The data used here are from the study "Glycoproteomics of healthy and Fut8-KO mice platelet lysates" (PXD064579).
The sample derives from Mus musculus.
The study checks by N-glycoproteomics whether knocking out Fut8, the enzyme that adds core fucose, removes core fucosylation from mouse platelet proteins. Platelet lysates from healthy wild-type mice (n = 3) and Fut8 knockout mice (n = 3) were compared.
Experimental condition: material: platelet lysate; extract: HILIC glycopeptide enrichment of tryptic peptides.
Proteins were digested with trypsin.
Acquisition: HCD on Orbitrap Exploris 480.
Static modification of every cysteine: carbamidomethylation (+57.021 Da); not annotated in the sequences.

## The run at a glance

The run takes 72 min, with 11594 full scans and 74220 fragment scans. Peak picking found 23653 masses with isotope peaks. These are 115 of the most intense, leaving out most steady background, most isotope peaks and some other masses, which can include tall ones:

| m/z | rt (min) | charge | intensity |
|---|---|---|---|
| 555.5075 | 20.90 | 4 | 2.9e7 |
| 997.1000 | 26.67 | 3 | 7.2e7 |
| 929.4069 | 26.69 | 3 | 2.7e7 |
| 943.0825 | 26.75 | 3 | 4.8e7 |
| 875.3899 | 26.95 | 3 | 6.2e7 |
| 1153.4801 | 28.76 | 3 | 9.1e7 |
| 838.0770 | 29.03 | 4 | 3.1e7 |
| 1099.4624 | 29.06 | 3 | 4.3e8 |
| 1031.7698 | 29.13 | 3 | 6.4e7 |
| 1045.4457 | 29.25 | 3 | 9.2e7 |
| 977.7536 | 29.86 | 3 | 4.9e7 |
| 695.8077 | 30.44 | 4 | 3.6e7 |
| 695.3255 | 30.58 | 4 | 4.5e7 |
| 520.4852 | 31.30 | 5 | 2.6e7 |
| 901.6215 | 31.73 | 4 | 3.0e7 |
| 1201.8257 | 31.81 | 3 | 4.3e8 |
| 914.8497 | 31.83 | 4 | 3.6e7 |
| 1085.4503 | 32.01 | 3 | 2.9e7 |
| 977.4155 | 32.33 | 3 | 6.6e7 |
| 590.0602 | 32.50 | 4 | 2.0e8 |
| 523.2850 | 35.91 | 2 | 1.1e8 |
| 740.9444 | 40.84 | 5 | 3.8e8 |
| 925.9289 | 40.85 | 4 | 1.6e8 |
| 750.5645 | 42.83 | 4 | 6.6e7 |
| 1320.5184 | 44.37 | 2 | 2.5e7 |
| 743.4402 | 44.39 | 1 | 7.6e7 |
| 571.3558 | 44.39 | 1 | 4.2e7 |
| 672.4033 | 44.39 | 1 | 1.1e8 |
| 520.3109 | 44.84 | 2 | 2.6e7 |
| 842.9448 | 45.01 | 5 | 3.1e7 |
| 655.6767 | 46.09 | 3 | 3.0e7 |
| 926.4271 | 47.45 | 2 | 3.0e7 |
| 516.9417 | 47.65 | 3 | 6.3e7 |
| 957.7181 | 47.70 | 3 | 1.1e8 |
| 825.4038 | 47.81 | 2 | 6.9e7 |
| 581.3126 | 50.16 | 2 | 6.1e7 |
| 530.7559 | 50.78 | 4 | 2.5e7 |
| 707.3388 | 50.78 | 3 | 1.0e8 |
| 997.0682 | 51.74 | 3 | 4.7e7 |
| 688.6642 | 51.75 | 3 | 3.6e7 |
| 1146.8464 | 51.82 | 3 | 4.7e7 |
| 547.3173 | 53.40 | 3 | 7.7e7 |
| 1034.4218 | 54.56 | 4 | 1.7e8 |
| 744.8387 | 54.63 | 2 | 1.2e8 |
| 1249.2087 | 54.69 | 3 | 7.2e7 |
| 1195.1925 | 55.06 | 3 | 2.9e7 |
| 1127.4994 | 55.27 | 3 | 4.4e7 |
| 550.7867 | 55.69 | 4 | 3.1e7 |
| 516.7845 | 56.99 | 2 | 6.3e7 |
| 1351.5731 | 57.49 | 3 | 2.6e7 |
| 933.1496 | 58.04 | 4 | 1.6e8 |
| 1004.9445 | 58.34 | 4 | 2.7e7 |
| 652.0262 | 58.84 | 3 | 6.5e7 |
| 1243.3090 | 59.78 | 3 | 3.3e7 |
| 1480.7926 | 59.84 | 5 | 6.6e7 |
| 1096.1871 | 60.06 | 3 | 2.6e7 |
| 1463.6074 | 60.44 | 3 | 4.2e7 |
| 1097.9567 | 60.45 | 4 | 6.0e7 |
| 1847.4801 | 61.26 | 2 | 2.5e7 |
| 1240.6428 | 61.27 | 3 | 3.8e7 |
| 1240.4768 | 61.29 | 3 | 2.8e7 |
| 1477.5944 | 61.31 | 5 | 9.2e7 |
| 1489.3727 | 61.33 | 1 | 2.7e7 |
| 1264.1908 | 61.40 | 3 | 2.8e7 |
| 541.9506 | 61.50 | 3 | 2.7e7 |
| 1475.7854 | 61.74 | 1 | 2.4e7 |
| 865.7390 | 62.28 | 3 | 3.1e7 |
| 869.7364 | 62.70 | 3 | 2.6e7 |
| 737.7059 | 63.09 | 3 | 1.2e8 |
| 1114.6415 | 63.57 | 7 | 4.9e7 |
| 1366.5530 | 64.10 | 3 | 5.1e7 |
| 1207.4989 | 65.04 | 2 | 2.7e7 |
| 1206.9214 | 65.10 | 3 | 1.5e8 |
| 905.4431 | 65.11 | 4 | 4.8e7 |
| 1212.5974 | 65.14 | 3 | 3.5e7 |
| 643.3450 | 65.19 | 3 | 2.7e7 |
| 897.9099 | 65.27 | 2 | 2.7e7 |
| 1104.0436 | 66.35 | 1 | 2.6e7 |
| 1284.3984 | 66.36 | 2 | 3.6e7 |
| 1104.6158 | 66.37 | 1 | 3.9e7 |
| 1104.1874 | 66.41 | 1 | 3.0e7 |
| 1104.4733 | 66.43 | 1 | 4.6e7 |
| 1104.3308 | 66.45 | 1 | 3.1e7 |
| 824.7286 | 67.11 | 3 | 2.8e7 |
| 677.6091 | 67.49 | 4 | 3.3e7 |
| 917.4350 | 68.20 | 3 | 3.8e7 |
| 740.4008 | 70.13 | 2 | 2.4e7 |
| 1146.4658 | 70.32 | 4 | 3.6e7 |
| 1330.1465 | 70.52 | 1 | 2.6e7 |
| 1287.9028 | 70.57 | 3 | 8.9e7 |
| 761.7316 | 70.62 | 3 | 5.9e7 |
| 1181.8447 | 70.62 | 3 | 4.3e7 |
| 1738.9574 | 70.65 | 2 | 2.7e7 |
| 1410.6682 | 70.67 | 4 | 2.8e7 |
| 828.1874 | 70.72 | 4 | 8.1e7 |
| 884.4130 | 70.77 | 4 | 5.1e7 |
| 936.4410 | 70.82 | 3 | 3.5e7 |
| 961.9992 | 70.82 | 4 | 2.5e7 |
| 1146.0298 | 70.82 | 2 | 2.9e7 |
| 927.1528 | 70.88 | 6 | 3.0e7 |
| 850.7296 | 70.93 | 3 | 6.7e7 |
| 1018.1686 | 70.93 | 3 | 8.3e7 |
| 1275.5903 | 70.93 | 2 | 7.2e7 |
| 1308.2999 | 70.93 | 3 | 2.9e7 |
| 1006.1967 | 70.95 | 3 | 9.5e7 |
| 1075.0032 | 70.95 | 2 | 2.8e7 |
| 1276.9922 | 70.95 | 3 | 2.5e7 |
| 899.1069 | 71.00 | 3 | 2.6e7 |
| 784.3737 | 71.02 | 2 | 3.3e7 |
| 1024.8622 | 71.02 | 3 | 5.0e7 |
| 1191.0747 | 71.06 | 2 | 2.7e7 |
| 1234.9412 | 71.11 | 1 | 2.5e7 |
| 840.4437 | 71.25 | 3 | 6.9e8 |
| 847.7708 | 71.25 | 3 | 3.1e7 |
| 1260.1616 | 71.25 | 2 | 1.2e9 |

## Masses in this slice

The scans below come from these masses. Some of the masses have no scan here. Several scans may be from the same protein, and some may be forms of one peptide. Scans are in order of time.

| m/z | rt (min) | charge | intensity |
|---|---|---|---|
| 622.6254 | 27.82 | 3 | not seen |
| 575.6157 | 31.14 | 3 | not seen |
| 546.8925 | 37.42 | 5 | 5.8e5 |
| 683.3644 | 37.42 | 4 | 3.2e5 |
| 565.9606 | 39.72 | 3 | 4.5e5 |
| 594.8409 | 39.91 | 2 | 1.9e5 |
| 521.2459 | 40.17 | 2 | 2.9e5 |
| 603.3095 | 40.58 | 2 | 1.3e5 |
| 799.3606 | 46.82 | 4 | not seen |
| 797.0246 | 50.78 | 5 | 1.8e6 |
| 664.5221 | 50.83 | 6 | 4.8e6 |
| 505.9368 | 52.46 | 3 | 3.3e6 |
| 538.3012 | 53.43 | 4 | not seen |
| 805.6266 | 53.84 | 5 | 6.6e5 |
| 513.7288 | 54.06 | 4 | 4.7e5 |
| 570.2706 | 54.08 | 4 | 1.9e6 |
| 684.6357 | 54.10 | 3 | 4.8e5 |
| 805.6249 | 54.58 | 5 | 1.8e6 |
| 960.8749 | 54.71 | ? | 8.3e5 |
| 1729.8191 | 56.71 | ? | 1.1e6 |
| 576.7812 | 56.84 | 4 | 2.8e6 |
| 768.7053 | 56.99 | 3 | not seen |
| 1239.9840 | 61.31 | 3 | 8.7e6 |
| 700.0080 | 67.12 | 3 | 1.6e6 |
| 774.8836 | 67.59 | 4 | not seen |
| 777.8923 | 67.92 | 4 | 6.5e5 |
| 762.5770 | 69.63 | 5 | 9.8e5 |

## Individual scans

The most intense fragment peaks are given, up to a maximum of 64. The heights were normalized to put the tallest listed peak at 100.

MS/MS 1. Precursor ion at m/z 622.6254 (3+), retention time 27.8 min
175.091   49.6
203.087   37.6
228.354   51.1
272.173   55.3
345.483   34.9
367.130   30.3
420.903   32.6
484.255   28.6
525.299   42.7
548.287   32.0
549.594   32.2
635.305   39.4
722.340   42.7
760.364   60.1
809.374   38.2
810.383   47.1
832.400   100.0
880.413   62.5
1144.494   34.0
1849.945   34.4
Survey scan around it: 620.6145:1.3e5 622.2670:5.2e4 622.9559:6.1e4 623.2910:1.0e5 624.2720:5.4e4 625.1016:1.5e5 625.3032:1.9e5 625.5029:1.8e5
Explained peaks:
ion	m/z
y5	548.29
y6	635.31
y7	722.34
y8	809.37
y9	880.41
y15^2+	832.40
b2	203.09
b6	760.36
a2	175.09
Assignment: AMLCRQPEASSSSQASR
ID confidence: 90%
Alternatives: -
From: Proteinase-activated receptor 4 (F2rl3, O88634)

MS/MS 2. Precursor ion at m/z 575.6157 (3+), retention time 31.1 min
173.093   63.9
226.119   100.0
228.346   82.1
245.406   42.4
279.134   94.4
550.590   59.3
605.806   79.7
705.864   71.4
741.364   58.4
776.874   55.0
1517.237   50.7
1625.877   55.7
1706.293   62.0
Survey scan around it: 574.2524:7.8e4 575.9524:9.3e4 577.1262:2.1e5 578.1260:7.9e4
Explained peaks:
ion	m/z
y2	279.13
y11^2+	605.81
y14^2+	741.36
b2	173.09
b3-H2O	226.12
Assignment: ATAAAESSDGSIKKEPY
ID confidence: 90%
Alternatives: -
From: Isoform 4 of Kalirin (Kalrn, A2CG49-4)

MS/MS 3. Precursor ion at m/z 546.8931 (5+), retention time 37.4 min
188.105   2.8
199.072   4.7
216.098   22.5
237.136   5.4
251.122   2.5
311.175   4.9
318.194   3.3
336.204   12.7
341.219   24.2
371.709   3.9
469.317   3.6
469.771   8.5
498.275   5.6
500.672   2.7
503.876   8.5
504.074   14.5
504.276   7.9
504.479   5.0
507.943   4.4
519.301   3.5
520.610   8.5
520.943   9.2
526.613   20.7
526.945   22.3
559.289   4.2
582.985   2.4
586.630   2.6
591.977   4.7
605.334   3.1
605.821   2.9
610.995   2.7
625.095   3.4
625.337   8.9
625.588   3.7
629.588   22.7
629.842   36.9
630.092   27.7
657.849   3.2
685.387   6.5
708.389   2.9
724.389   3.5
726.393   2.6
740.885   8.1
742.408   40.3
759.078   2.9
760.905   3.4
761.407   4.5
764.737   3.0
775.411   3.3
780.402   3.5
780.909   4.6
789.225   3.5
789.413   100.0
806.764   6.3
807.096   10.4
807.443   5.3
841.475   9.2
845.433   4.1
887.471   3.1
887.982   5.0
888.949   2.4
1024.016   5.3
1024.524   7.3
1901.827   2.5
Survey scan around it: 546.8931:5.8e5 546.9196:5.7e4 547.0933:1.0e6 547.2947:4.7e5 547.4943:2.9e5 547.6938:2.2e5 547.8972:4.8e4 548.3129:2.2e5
Explained peaks:
ion	m/z
y3	341.22
y4	469.32
y6	685.39
y7	742.41
y7^2+	371.71
y8	841.48
y9^2+	469.77
y10^2+	498.28
y23^3+	806.76
y24^5+	503.88
b2	216.10
y7-H2O	724.39
y20-H2O^2+	1024.52
b2-NH3	199.07
a2	188.11
y24^5+ iso1	504.07
y24^5+ iso2	504.28
y24^5+ iso3	504.48
y23^3+ iso1	807.10
Assignment: SQPPRVPQASPRPYSSGPVGSEKPPK
ID confidence: 90%
Alternatives: -
From: Isoform 4 of Kalirin (Kalrn, A2CG49-4) (or a close relative)

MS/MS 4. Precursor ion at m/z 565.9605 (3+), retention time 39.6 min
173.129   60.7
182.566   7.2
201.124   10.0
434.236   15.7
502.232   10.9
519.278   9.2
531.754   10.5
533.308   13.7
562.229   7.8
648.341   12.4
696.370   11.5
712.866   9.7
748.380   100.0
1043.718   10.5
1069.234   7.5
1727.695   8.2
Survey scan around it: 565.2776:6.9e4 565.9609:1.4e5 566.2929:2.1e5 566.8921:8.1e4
Explained peaks:
ion	m/z
y4	434.24
y5	533.31
y6	696.37
y12^2+	648.34
y13^2+	712.87
y14^2+	748.38
b2	201.12
a2	173.13
Assignment: TVAEGRGDTLYVGTTR
ID confidence: 90%
Alternatives: -
From: Echinoderm microtubule-associated protein-like 2 (Eml2, Q7TNG5)

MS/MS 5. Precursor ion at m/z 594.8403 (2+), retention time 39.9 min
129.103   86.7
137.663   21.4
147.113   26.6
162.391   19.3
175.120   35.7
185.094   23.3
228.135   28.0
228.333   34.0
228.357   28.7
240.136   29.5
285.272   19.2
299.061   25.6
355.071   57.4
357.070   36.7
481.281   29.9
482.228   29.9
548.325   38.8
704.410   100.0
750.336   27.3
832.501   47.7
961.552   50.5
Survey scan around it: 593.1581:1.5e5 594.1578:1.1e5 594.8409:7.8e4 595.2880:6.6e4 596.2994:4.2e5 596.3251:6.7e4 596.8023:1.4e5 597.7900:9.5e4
Explained peaks:
ion	m/z
y1	175.12
y4	548.33
y6	704.41
y7	832.50
y8	961.55
y8^2+	481.28
b3	228.14
Assignment: GAVEKGVPLYR
ID confidence: 99%
Alternatives: -
From: Alpha-enolase (Eno1, P17182)

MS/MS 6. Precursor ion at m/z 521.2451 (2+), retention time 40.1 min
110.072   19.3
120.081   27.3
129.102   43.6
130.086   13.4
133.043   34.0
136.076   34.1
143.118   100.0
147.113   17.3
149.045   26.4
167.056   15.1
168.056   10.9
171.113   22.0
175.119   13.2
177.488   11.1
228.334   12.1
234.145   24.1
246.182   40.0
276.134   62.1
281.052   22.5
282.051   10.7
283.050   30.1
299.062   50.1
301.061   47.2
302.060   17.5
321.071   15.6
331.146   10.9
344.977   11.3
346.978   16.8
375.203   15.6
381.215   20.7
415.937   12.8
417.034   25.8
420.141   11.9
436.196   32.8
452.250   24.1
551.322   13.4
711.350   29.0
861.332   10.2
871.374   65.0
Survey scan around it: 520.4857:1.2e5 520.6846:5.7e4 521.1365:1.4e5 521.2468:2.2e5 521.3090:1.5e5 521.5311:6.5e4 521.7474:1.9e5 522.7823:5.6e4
Explained peaks:
ion	m/z
y1	147.11
y2	234.15
y3	381.22
y4	452.25
y5	551.32
y6	711.35
y7	871.37
y7^2+	436.20
b2	171.11
b3	331.15
y1-H2O	129.10
y1-NH3	130.09
a2	143.12
internal-VCC	420.14
Imm-F	120.08
Imm-C(cam)	133.04
Assignment: AVCCVAFSK
ID confidence: 99%
Alternatives: -
From: Echinoderm microtubule-associated protein-like 2 (Eml2, Q7TNG5)

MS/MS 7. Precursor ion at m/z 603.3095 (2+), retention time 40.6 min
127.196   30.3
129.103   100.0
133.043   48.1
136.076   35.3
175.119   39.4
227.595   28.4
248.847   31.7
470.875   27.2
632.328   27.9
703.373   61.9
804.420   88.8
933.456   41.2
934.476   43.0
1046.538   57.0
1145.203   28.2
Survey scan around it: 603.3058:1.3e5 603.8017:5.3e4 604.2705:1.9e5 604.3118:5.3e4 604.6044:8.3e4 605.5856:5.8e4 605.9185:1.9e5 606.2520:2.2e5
Explained peaks:
ion	m/z
y1	175.12
y6	703.37
y7	804.42
y8	933.46
Assignment: KGSETLKDGDR
ID confidence: 90%
Alternatives: -
From: Obscurin (Obscn, A2AAJ9)

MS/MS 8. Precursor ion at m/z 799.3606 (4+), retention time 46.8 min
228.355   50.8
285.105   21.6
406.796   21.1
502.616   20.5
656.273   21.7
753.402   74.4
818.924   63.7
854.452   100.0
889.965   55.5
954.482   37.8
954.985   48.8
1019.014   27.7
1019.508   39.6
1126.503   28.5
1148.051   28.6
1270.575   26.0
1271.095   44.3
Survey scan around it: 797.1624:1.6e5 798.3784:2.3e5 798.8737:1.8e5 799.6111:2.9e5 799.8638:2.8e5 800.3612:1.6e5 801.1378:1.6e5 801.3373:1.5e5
Explained peaks:
ion	m/z
y6	656.27
b16^2+	753.40
b16^3+	502.62
b17^2+	818.92
b18^2+	854.45
b19^2+	889.97
b20^2+	954.48
b21^2+	1019.01
b23^2+	1148.05
b20^2+ iso1	954.99
b21^2+ iso1	1019.51
Assignment: KKSPATPQAKPDGAAGMAAEEEEDEYSGGLC
ID confidence: 90%
Alternatives: -
From: Gamma-soluble NSF attachment protein (Napg, Q9CWZ7)

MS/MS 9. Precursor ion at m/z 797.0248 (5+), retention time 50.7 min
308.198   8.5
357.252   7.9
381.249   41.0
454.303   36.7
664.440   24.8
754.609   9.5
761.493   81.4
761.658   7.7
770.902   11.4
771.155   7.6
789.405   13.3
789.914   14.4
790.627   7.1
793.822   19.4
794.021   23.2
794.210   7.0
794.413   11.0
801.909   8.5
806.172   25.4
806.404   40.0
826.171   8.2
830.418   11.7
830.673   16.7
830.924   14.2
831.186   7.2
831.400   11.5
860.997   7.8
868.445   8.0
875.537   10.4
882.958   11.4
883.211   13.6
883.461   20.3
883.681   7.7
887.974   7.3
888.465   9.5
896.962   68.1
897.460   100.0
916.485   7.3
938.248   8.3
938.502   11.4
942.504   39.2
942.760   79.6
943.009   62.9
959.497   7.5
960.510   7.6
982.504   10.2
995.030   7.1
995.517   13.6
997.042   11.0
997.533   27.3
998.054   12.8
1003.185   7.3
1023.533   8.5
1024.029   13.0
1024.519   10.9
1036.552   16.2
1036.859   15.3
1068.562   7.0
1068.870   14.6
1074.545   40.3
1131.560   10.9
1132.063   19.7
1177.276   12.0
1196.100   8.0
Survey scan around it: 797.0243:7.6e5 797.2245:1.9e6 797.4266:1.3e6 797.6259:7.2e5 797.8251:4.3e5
Explained peaks:
ion	m/z
y3	357.25
y4	454.30
y6	664.44
y7	761.49
y7^2+	381.25
y8	875.54
y19^2+	997.04
b16^2+	868.45
b17^2+	896.96
b19^2+	995.03
b20^2+	1023.53
b22^2+	1131.56
internal-PPL	308.20
b17^2+ iso1	897.46
b20^2+ iso1	1024.03
b22^2+ iso1	1132.06
Assignment: SQPPRVPQASPRPYSSGPVGSEKPPKGSSYNPPLPPLK
ID confidence: 90%
Alternatives: -
From: Isoform 4 of Kalirin (Kalrn, A2CG49-4) (or a close relative)

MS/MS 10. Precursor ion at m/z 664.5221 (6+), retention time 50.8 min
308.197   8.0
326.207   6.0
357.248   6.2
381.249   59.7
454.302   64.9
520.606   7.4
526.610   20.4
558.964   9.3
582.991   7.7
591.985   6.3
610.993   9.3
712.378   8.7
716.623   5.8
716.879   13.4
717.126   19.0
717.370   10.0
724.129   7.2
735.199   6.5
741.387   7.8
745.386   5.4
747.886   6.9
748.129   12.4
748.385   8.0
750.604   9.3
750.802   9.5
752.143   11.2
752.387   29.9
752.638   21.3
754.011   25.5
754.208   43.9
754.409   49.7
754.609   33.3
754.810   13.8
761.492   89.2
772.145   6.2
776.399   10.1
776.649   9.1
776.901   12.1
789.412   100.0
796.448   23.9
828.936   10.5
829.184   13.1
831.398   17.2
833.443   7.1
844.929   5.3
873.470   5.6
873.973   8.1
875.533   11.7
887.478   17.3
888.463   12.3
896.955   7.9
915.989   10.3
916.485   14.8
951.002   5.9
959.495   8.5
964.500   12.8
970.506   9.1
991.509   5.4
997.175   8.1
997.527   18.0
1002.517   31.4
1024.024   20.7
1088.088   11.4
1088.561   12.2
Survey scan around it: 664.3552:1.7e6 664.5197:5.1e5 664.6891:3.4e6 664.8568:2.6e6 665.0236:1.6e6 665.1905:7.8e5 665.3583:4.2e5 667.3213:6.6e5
Explained peaks:
ion	m/z
y3	357.25
y4	454.30
y7	761.49
y7^2+	381.25
y8	875.53
y15^2+	796.45
b17^2+	896.96
internal-PPL	308.20
Assignment: SQPPRVPQASPRPYSSGPVGSEKPPKGSSYNPPLPPLK as its M+1 isotope
ID confidence: 55%
Alternatives: -
From: Isoform 4 of Kalirin (Kalrn, A2CG49-4) (or a close relative), if the peptide is right

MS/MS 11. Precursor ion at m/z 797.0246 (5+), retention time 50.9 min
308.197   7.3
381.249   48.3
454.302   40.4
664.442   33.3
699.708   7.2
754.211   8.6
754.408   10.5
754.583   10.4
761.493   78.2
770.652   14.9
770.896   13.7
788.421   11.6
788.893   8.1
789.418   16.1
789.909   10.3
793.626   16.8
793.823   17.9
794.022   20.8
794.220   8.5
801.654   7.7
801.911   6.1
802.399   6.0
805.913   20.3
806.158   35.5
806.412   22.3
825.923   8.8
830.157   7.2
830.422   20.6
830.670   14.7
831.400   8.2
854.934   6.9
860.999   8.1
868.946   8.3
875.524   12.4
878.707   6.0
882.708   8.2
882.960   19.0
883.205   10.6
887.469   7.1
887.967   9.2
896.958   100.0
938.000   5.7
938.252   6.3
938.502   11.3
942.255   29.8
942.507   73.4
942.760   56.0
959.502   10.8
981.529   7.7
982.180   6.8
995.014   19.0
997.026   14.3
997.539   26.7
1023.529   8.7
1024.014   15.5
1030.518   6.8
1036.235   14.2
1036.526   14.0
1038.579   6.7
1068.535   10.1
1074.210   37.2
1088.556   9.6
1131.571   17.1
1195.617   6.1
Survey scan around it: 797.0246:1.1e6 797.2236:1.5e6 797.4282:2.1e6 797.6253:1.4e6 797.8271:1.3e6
The same precursor as scan 9 and at about the same time. Shared peaks include that scan's b20^2+, b22^2+, y4, y6, y7, y7^2+, y8 and y19^2+.
Explained peaks:
ion	m/z
y4	454.30
y6	664.44
y7	761.49
y7^2+	381.25
y8	875.52
y9	1038.58
y19^2+	997.03
b17^2+	896.96
b19^2+	995.01
b20^2+	1023.53
b22^2+	1131.57
b23^2+	1195.62
b31^3+	1074.21
b17-H2O^2+	887.97
prec-NH3^5+	793.63
internal-PPL	308.20
prec-NH3^5+ iso1	793.82
prec-NH3^5+ iso2	794.02
prec-NH3^5+ iso3	794.22
Assignment: SQPPRVPQASPRPYSSGPVGSEKPPKGSSYNPPLPPLK
ID confidence: 90%
Alternatives: -
From: Isoform 4 of Kalirin (Kalrn, A2CG49-4) (or a close relative)

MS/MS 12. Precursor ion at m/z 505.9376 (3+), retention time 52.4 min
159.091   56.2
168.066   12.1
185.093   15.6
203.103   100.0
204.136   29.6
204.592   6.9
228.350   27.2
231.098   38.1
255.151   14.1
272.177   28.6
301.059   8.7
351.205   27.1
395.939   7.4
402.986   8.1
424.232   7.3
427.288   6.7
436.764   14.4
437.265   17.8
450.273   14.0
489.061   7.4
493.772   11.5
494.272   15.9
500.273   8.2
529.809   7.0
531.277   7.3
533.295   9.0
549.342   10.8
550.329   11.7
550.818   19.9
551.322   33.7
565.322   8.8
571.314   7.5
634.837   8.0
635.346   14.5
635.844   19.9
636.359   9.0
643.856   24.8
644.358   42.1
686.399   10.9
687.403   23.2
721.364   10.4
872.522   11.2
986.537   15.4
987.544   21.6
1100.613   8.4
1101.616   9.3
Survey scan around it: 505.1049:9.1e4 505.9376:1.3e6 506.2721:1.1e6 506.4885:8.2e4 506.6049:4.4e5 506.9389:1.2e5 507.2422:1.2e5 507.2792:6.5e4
Explained peaks:
ion	m/z
y2	204.14
y3	351.21
y4	450.27
y5	549.34
y6	686.40
y9	986.54
y9^2+	493.77
b2	231.10
y11-NH3^2+	634.84
a2	203.10
Imm-W	159.09
Assignment: TEWLDGKHVVFGK
ID confidence: 99%
Alternatives: -
From: Peptidyl-prolyl cis-trans isomerase A (Ppia, P17742)

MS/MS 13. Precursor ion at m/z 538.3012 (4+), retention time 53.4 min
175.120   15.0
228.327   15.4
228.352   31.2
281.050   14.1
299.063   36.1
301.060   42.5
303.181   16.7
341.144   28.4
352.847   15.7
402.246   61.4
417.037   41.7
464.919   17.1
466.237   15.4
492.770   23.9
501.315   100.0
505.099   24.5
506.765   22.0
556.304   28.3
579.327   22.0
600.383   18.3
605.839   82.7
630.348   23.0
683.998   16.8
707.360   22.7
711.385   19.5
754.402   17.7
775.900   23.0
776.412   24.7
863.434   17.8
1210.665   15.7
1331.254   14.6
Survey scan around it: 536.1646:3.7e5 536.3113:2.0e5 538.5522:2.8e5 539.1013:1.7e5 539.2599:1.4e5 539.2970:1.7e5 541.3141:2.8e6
Explained peaks:
ion	m/z
y1	175.12
y2	303.18
y3	402.25
y4	501.32
y5	600.38
b10^2+	506.77
b11^2+	556.30
b12	1210.67
b12^2+	605.84
b14^2+	711.39
b15^2+	775.90
internal-PNE	341.14
Assignment: KGGVASGFK(carb)HVVPNEVVVQR
ID confidence: 25%
Alternatives: K(carb)GGVASGFKHVVPNEVVVQR, probability 10%
The site of the modification is ambiguous.
From: Gelsolin (Gsn, P13020), if the peptide is right

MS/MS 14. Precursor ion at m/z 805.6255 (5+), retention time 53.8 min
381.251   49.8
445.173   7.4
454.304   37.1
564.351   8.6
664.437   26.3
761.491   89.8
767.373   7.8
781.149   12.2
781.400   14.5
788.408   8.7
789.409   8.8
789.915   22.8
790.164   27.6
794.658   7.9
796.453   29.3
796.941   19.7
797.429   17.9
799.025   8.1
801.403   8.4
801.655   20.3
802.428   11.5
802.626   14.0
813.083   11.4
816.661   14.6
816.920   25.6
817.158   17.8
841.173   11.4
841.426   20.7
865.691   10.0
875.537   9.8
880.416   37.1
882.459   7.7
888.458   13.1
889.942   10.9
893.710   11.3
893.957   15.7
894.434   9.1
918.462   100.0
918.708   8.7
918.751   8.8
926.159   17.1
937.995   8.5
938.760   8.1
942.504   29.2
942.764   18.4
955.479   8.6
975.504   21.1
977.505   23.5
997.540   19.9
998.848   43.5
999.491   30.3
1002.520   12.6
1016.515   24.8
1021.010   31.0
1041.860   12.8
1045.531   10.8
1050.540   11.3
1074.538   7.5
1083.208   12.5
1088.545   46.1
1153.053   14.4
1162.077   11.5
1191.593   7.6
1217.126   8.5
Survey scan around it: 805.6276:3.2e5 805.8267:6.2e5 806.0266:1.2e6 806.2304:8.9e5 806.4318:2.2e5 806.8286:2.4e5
Explained peaks: no ion series assigned
Assignment: none found

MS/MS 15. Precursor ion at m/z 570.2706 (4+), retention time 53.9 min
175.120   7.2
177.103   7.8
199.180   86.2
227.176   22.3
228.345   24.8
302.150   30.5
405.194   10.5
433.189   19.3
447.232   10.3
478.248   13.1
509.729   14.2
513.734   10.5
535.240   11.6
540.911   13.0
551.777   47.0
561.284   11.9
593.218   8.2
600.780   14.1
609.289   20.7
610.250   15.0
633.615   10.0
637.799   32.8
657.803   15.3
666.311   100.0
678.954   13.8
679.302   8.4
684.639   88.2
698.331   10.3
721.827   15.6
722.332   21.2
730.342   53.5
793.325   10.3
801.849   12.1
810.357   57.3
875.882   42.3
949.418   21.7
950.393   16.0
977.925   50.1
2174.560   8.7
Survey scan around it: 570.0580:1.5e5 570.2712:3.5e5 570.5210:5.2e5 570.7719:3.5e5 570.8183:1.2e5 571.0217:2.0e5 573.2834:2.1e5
Explained peaks:
ion	m/z
y1	175.12
y5	447.23
y6	561.28
y7	698.33
y9^2+	478.25
y10^2+	551.78
y11^2+	609.29
y12^2+	637.80
y13^2+	666.31
y14^2+	730.34
y15^2+	810.36
y16^2+	875.88
y17^2+	949.42
y18^2+	977.93
y19^3+	684.64
y20^3+	722.33
b2	227.18
y11-NH3^2+	600.78
y13-NH3^2+	657.80
y14-NH3^2+	721.83
y15-NH3^2+	801.85
a2	199.18
internal-PGF	302.15
internal-PGFM	433.19
internal-PGFMC	593.22
Assignment: IIPGFMCQGGDFTRHNGTGGR
ID confidence: 99%
Alternatives: -
From: Peptidyl-prolyl cis-trans isomerase A (Ppia, P17742)

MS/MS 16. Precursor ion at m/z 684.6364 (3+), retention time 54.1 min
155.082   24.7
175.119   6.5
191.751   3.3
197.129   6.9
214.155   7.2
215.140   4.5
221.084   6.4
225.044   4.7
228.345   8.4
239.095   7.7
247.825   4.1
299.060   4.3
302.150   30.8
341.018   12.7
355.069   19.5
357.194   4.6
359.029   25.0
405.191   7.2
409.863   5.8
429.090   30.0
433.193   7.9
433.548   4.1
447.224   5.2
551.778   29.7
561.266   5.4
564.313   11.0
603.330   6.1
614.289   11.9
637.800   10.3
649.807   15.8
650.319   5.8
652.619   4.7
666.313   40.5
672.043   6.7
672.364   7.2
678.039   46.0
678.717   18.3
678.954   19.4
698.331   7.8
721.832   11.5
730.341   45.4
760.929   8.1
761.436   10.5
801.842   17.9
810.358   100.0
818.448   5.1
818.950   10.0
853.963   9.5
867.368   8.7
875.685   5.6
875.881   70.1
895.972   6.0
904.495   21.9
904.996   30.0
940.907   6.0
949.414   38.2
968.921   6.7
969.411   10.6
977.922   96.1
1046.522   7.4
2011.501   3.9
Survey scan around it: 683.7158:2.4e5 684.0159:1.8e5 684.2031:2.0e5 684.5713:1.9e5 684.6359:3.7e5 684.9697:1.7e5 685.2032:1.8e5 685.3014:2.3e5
Against scan 15, this peptide measures about 226.17 Da lighter. The two peak together, so the shorter may have broken off the longer in the ion source. Shared peaks include scan 15's y10^2+, y12^2+, y13^2+, y14^2+, y15^2+, y16^2+, y17^2+ and y18^2+.
Explained peaks:
ion	m/z
y1	175.12
y6	561.27
y7	698.33
y10^2+	551.78
y12^2+	637.80
y13^2+	666.31
y14^2+	730.34
y15^2+	810.36
y16^2+	875.88
y17^2+	949.41
y18^2+	977.92
b2	155.08
b3	302.15
b4	433.19
y14-NH3^2+	721.83
y15-NH3^2+	801.84
y16-NH3^2+	867.37
y17-NH3^2+	940.91
y18-H2O^2+	968.92
y18-NH3^2+	969.41
prec-NH3^3+	678.95
Assignment: PGFMCQGGDFTRHNGTGGR
ID confidence: 99%
Alternatives: -
From: Peptidyl-prolyl cis-trans isomerase A (Ppia, P17742)

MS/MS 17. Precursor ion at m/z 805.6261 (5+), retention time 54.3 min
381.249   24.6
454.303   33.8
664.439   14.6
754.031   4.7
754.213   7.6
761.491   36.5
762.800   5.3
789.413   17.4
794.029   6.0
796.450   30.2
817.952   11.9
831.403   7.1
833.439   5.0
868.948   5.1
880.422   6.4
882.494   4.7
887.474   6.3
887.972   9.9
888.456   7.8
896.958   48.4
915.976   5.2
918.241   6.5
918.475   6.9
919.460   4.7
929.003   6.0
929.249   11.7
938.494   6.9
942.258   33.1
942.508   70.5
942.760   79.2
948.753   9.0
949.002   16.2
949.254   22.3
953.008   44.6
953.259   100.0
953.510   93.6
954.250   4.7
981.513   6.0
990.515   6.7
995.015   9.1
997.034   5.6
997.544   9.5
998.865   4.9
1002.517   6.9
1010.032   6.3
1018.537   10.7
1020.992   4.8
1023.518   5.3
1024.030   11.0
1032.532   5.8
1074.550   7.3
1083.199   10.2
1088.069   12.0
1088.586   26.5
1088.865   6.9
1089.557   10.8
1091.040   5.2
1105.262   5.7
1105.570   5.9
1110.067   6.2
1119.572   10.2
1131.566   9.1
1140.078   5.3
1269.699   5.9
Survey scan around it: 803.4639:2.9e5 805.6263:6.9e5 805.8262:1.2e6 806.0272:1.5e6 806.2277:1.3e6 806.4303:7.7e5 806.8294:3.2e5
Explained peaks:
ion	m/z
y4	454.30
y6	664.44
y7	761.49
y7^2+	381.25
y12	1269.70
y15^2+	796.45
y19^2+	1018.54
b17^2+	896.96
b19^2+	995.02
b20^2+	1023.52
b22^2+	1131.57
y18-NH3^2+	981.51
y19-NH3^2+	1010.03
b17-NH3^2+	888.46
Assignment: SQPPRVPQASPRPYSSGPVGSEK(carb)PPKGSSYNPPLPPLK
ID confidence: 20%
Alternatives: SQPPRVPQASPRPYSSGPVGSEKPPK(carb)GSSYNPPLPPLK, probability 10%
The site of the modification is ambiguous.
From: Isoform 4 of Kalirin (Kalrn, A2CG49-4) (or a close relative), if the peptide is right

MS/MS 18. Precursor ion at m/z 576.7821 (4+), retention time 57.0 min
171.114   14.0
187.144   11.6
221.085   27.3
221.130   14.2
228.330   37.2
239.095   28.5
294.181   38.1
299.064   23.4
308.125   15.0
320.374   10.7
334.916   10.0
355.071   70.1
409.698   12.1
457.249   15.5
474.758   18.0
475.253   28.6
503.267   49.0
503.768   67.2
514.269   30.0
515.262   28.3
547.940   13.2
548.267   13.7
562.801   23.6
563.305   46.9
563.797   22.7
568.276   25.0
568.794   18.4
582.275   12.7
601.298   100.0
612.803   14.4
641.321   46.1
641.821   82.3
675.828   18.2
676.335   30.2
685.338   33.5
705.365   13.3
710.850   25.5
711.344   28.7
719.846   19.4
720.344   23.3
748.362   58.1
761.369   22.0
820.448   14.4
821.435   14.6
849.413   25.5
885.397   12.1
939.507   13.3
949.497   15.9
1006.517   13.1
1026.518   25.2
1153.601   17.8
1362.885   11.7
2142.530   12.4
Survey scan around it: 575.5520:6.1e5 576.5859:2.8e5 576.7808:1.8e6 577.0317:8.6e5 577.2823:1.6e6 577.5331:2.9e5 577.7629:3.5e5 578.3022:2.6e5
Explained peaks:
ion	m/z
y2	294.18
y3	457.25
y4	514.27
y5	601.30
y6	748.36
y7	849.41
b2	171.11
b7	820.45
b8^2+	474.76
b9^2+	503.27
b11^2+	641.32
b10-NH3^2+	568.28
b12-H2O^2+	675.83
b12-NH3^2+	676.34
b13-NH3^2+	719.85
internal-SGY	308.13
b13-NH3^2+ iso1	720.34
Assignment: AVQHREVQGFESSTFSGYFK
ID confidence: 99%
Alternatives: -
From: Gelsolin (Gsn, P13020)

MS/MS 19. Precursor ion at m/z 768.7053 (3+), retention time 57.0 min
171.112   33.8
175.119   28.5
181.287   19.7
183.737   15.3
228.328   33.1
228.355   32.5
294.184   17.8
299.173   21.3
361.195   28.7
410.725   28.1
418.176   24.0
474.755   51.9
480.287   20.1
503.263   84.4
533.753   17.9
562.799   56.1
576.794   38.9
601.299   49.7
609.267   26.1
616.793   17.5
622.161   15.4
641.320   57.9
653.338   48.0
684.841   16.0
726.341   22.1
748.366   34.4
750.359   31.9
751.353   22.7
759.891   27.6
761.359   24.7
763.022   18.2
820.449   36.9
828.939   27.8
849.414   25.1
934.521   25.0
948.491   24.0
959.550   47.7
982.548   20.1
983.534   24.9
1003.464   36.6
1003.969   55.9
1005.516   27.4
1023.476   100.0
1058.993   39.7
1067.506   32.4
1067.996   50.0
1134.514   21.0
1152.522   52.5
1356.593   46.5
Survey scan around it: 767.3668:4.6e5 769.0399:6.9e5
The same neutral mass as scan 18, in a different charge state and at about the same time. Shared peaks include scan 18's b7, b8^2+, b9^2+, b11^2+, y2, y5, y6 and y7.
Explained peaks:
ion	m/z
y2	294.18
y5	601.30
y6	748.37
y7	849.41
y9	1023.48
y10	1152.52
y12	1356.59
y17^2+	1003.46
y18^2+	1067.51
b2	171.11
b3	299.17
b6^2+	361.20
b7	820.45
b7^2+	410.73
b8	948.49
b8^2+	474.76
b9	1005.52
b9^2+	503.26
b10^2+	576.79
b11^2+	641.32
b12^2+	684.84
y10-H2O	1134.51
y18-NH3^2+	1058.99
prec-NH3^3+	763.02
y17^2+ iso1	1003.97
Assignment: AVQHREVQGFESSTFSGYFK
ID confidence: 99%
Alternatives: -
From: Gelsolin (Gsn, P13020)

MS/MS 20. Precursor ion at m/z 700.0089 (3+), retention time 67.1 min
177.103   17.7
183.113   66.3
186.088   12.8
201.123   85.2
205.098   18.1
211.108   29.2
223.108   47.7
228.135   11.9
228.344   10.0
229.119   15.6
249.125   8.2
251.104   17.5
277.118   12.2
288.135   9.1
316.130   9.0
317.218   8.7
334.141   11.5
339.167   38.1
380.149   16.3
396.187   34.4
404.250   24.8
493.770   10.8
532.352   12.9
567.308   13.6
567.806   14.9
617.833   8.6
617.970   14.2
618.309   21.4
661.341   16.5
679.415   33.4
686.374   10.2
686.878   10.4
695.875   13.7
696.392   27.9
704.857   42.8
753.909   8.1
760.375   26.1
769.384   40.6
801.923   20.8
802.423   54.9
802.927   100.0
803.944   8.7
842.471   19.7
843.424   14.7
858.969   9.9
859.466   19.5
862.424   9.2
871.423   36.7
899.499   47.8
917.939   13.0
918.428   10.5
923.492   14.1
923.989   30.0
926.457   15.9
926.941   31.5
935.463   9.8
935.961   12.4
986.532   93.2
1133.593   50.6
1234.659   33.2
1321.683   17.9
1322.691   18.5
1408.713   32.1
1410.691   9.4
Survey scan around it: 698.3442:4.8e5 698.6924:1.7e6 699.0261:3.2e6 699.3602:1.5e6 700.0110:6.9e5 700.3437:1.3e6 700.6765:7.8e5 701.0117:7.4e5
Explained peaks:
ion	m/z
y3	317.22
y4	404.25
y5	532.35
y6	679.42
y7	842.47
y8	899.50
y9	986.53
y9^2+	493.77
y10	1133.59
y10^2+	567.31
y11	1234.66
y11^2+	617.83
y12	1321.68
y12^2+	661.34
y13	1408.71
y13^2+	704.86
y14^2+	769.38
y16^2+	871.42
y17^2+	935.46
b2	229.12
y14-H2O^2+	760.38
y16-H2O^2+	862.42
y17-H2O^2+	926.46
y17-NH3^2+	926.94
b2-H2O	211.11
b3-H2O	339.17
b4-H2O	396.19
a2	201.12
internal-GF-CO	177.10
internal-QG	186.09
internal-GF	205.10
internal-VQ	228.14
internal-TF	249.13
internal-FE	277.12
internal-GFE-H2O	316.13
internal-GFE	334.14
y10^2+ iso1	567.81
y17^2+ iso1	935.96
y12 iso1	1322.69
Assignment: EVQGFESSTFSGYFKSGLK
ID confidence: 99%
Alternatives: -
From: Gelsolin (Gsn, P13020)

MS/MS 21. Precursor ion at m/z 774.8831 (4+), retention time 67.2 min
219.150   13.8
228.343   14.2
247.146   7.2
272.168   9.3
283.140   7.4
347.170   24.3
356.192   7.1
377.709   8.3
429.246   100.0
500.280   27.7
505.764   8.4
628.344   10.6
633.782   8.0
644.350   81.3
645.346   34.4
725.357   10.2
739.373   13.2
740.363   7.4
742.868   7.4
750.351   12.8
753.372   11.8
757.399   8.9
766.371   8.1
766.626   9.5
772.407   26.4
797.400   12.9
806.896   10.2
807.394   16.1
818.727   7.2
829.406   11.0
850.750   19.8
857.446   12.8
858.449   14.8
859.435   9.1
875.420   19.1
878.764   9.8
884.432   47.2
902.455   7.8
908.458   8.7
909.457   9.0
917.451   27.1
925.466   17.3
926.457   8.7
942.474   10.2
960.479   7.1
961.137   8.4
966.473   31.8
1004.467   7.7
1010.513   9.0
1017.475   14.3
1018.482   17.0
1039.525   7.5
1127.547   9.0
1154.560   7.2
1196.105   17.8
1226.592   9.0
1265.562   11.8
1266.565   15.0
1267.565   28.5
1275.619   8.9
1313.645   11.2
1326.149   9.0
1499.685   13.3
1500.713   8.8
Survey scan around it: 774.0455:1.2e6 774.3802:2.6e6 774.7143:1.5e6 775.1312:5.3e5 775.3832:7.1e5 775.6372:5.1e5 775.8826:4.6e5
Explained peaks:
ion	m/z
y5	644.35
y6	772.41
y7	909.46
y8	1010.51
y8^2+	505.76
y10	1226.59
y11	1313.65
y12	1499.69
y12^2+	750.35
y13^2+	806.90
y14^2+	875.42
y20^3+	797.40
y22^2+	1326.15
y22^3+	884.43
y23^3+	917.45
y24^3+	966.47
b3	347.17
b13^2+	742.87
b22^2+	1275.62
b22^3+	850.75
y6-H2O^2+	377.71
b20-NH3^2+	1154.56
y13^2+ iso1	807.39
Assignment: AQFVTCGQDKLVHLWSSETHQPVWSR
ID confidence: 99%
Alternatives: -
From: Echinoderm microtubule-associated protein-like 2 (Eml2, Q7TNG5)

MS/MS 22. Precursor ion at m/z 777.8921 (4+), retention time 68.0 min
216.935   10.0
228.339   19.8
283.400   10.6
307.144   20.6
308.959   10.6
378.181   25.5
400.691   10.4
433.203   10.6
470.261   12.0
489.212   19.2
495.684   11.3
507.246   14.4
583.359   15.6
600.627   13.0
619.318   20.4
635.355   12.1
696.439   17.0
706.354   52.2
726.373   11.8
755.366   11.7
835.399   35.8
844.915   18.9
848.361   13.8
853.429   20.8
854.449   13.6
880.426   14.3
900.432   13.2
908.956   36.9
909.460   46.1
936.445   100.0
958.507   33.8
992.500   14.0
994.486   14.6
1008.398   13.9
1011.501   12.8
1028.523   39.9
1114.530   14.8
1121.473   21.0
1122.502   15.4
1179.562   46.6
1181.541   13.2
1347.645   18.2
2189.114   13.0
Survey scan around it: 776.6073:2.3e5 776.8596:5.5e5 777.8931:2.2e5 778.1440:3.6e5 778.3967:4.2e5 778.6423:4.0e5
Explained peaks:
ion	m/z
y2	307.14
y3	378.18
y5	619.32
y6	706.35
y7	835.40
y8	936.45
y11	1179.56
b8	848.36
b9	1008.40
b10	1121.47
b12	1347.65
b15^2+	844.92
b16^2+	908.96
y4-NH3	489.21
b9-H2O^2+	495.68
b16-NH3^2+	900.43
b19-H2O^2+	1028.52
b16^2+ iso1	909.46
Assignment: AASEKSCNCLLLKVNQIGSVTESLQACK
ID confidence: 90%
Alternatives: -
From: Alpha-enolase (Eno1, P17182)

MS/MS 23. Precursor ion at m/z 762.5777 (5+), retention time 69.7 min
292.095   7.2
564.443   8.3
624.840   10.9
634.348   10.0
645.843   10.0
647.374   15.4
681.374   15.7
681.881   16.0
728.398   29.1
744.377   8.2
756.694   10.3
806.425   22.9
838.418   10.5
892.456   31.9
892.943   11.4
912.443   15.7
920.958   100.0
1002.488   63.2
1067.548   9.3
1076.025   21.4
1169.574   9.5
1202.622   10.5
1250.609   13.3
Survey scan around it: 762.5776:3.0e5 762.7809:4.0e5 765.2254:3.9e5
Explained peaks:
ion	m/z
y10^2+	624.84
y11^2+	681.37
y13^2+	806.43
y15^2+	892.46
y16^2+	920.96
y17^2+	1002.49
y18^2+	1076.03
b7	728.40
y16-NH3^2+	912.44
b13-H2O^2+	645.84
y11^2+ iso1	681.88
Assignment: IEGSNKVPVDPATYGQFYGGDSYIILYNYRHGGR as its M+2 isotope
ID confidence: 60%
Alternatives: -
From: Gelsolin (Gsn, P13020), if the peptide is right

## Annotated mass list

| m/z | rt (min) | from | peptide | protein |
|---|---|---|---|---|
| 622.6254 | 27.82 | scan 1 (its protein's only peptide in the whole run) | AMLCRQPEASSSSQASR | F2rl3 (rests on one peptide) |
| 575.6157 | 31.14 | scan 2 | ATAAAESSDGSIKKEPY | Kalrn |
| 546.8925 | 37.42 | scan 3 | SQPPRVPQASPRPYSSGPVGSEKPPK | Kalrn (or a close relative) |
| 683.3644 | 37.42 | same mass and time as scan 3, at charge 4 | SQPPRVPQASPRPYSSGPVGSEKPPK | Kalrn (or a close relative) |
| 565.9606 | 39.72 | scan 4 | TVAEGRGDTLYVGTTR | Eml2 |
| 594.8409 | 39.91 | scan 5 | GAVEKGVPLYR | Eno1 |
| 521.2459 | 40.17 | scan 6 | AVCCVAFSK | Eml2 |
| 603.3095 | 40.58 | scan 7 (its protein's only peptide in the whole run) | KGSETLKDGDR | Obscn (rests on one peptide) |
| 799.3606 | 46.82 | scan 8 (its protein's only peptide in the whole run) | KKSPATPQAKPDGAAGMAAEEEEDEYSGGLC | Napg (rests on one peptide) |
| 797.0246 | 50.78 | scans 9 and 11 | SQPPRVPQASPRPYSSGPVGSEKPPKGSSYNPPLPPLK | Kalrn (or a close relative) |
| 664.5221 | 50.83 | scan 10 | SQPPRVPQASPRPYSSGPVGSEKPPKGSSYNPPLPPLK as its M+1 isotope (uncertain) | Kalrn (or a close relative), if the peptide is right |
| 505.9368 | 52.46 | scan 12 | TEWLDGKHVVFGK | Ppia |
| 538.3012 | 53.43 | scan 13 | KGGVASGFK(carb)HVVPNEVVVQR (only a guess) | Gsn, if the peptide is right |
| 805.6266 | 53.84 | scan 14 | unassigned | - |
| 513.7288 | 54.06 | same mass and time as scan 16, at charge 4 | PGFMCQGGDFTRHNGTGGR | Ppia |
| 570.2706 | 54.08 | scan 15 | IIPGFMCQGGDFTRHNGTGGR | Ppia |
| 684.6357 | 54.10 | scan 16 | PGFMCQGGDFTRHNGTGGR | Ppia |
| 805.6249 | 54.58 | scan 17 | SQPPRVPQASPRPYSSGPVGSEK(carb)PPKGSSYNPPLPPLK (only a guess) | Kalrn (or a close relative), if the peptide is right |
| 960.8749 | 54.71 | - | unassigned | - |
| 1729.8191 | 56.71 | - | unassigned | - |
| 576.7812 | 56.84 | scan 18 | AVQHREVQGFESSTFSGYFK | Gsn |
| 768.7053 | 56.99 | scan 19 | AVQHREVQGFESSTFSGYFK | Gsn |
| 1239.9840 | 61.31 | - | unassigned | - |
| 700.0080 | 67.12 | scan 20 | EVQGFESSTFSGYFKSGLK | Gsn |
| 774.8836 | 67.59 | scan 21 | AQFVTCGQDKLVHLWSSETHQPVWSR | Eml2 |
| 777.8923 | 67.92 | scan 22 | AASEKSCNCLLLKVNQIGSVTESLQACK | Eno1 |
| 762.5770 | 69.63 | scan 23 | IEGSNKVPVDPATYGQFYGGDSYIILYNYRHGGR as its M+2 isotope (uncertain) | Gsn, if the peptide is right |

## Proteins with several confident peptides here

- Scans 2, 3, 9 and 11: 3 peptides of Isoform 4 of Kalirin (Kalrn, A2CG49-4). These scans cover residues 524-561 and 657-673 of its 673 residues. 2 of the peptides could also come from a close relative. Scans 10 and 17 may belong here too.
- Scans 4, 6 and 21: 3 peptides of Echinoderm microtubule-associated protein-like 2 (Eml2, Q7TNG5). These scans cover residues 161-169, 342-357 and 390-415 of its 649 residues.
- Scans 5 and 22: 2 peptides of Alpha-enolase (Eno1, P17182). These scans cover residues 122-132 and 331-358 of its 434 residues.
- Scans 12, 15 and 16: 3 peptides of Peptidyl-prolyl cis-trans isomerase A (Ppia, P17742). These scans cover residues 56-76 and 119-131 of its 164 residues.
- Scans 18, 19 and 20: 2 peptides of Gelsolin (Gsn, P13020). These scans cover residues 141-164 of its 780 residues. Scans 13 and 23 may belong here too.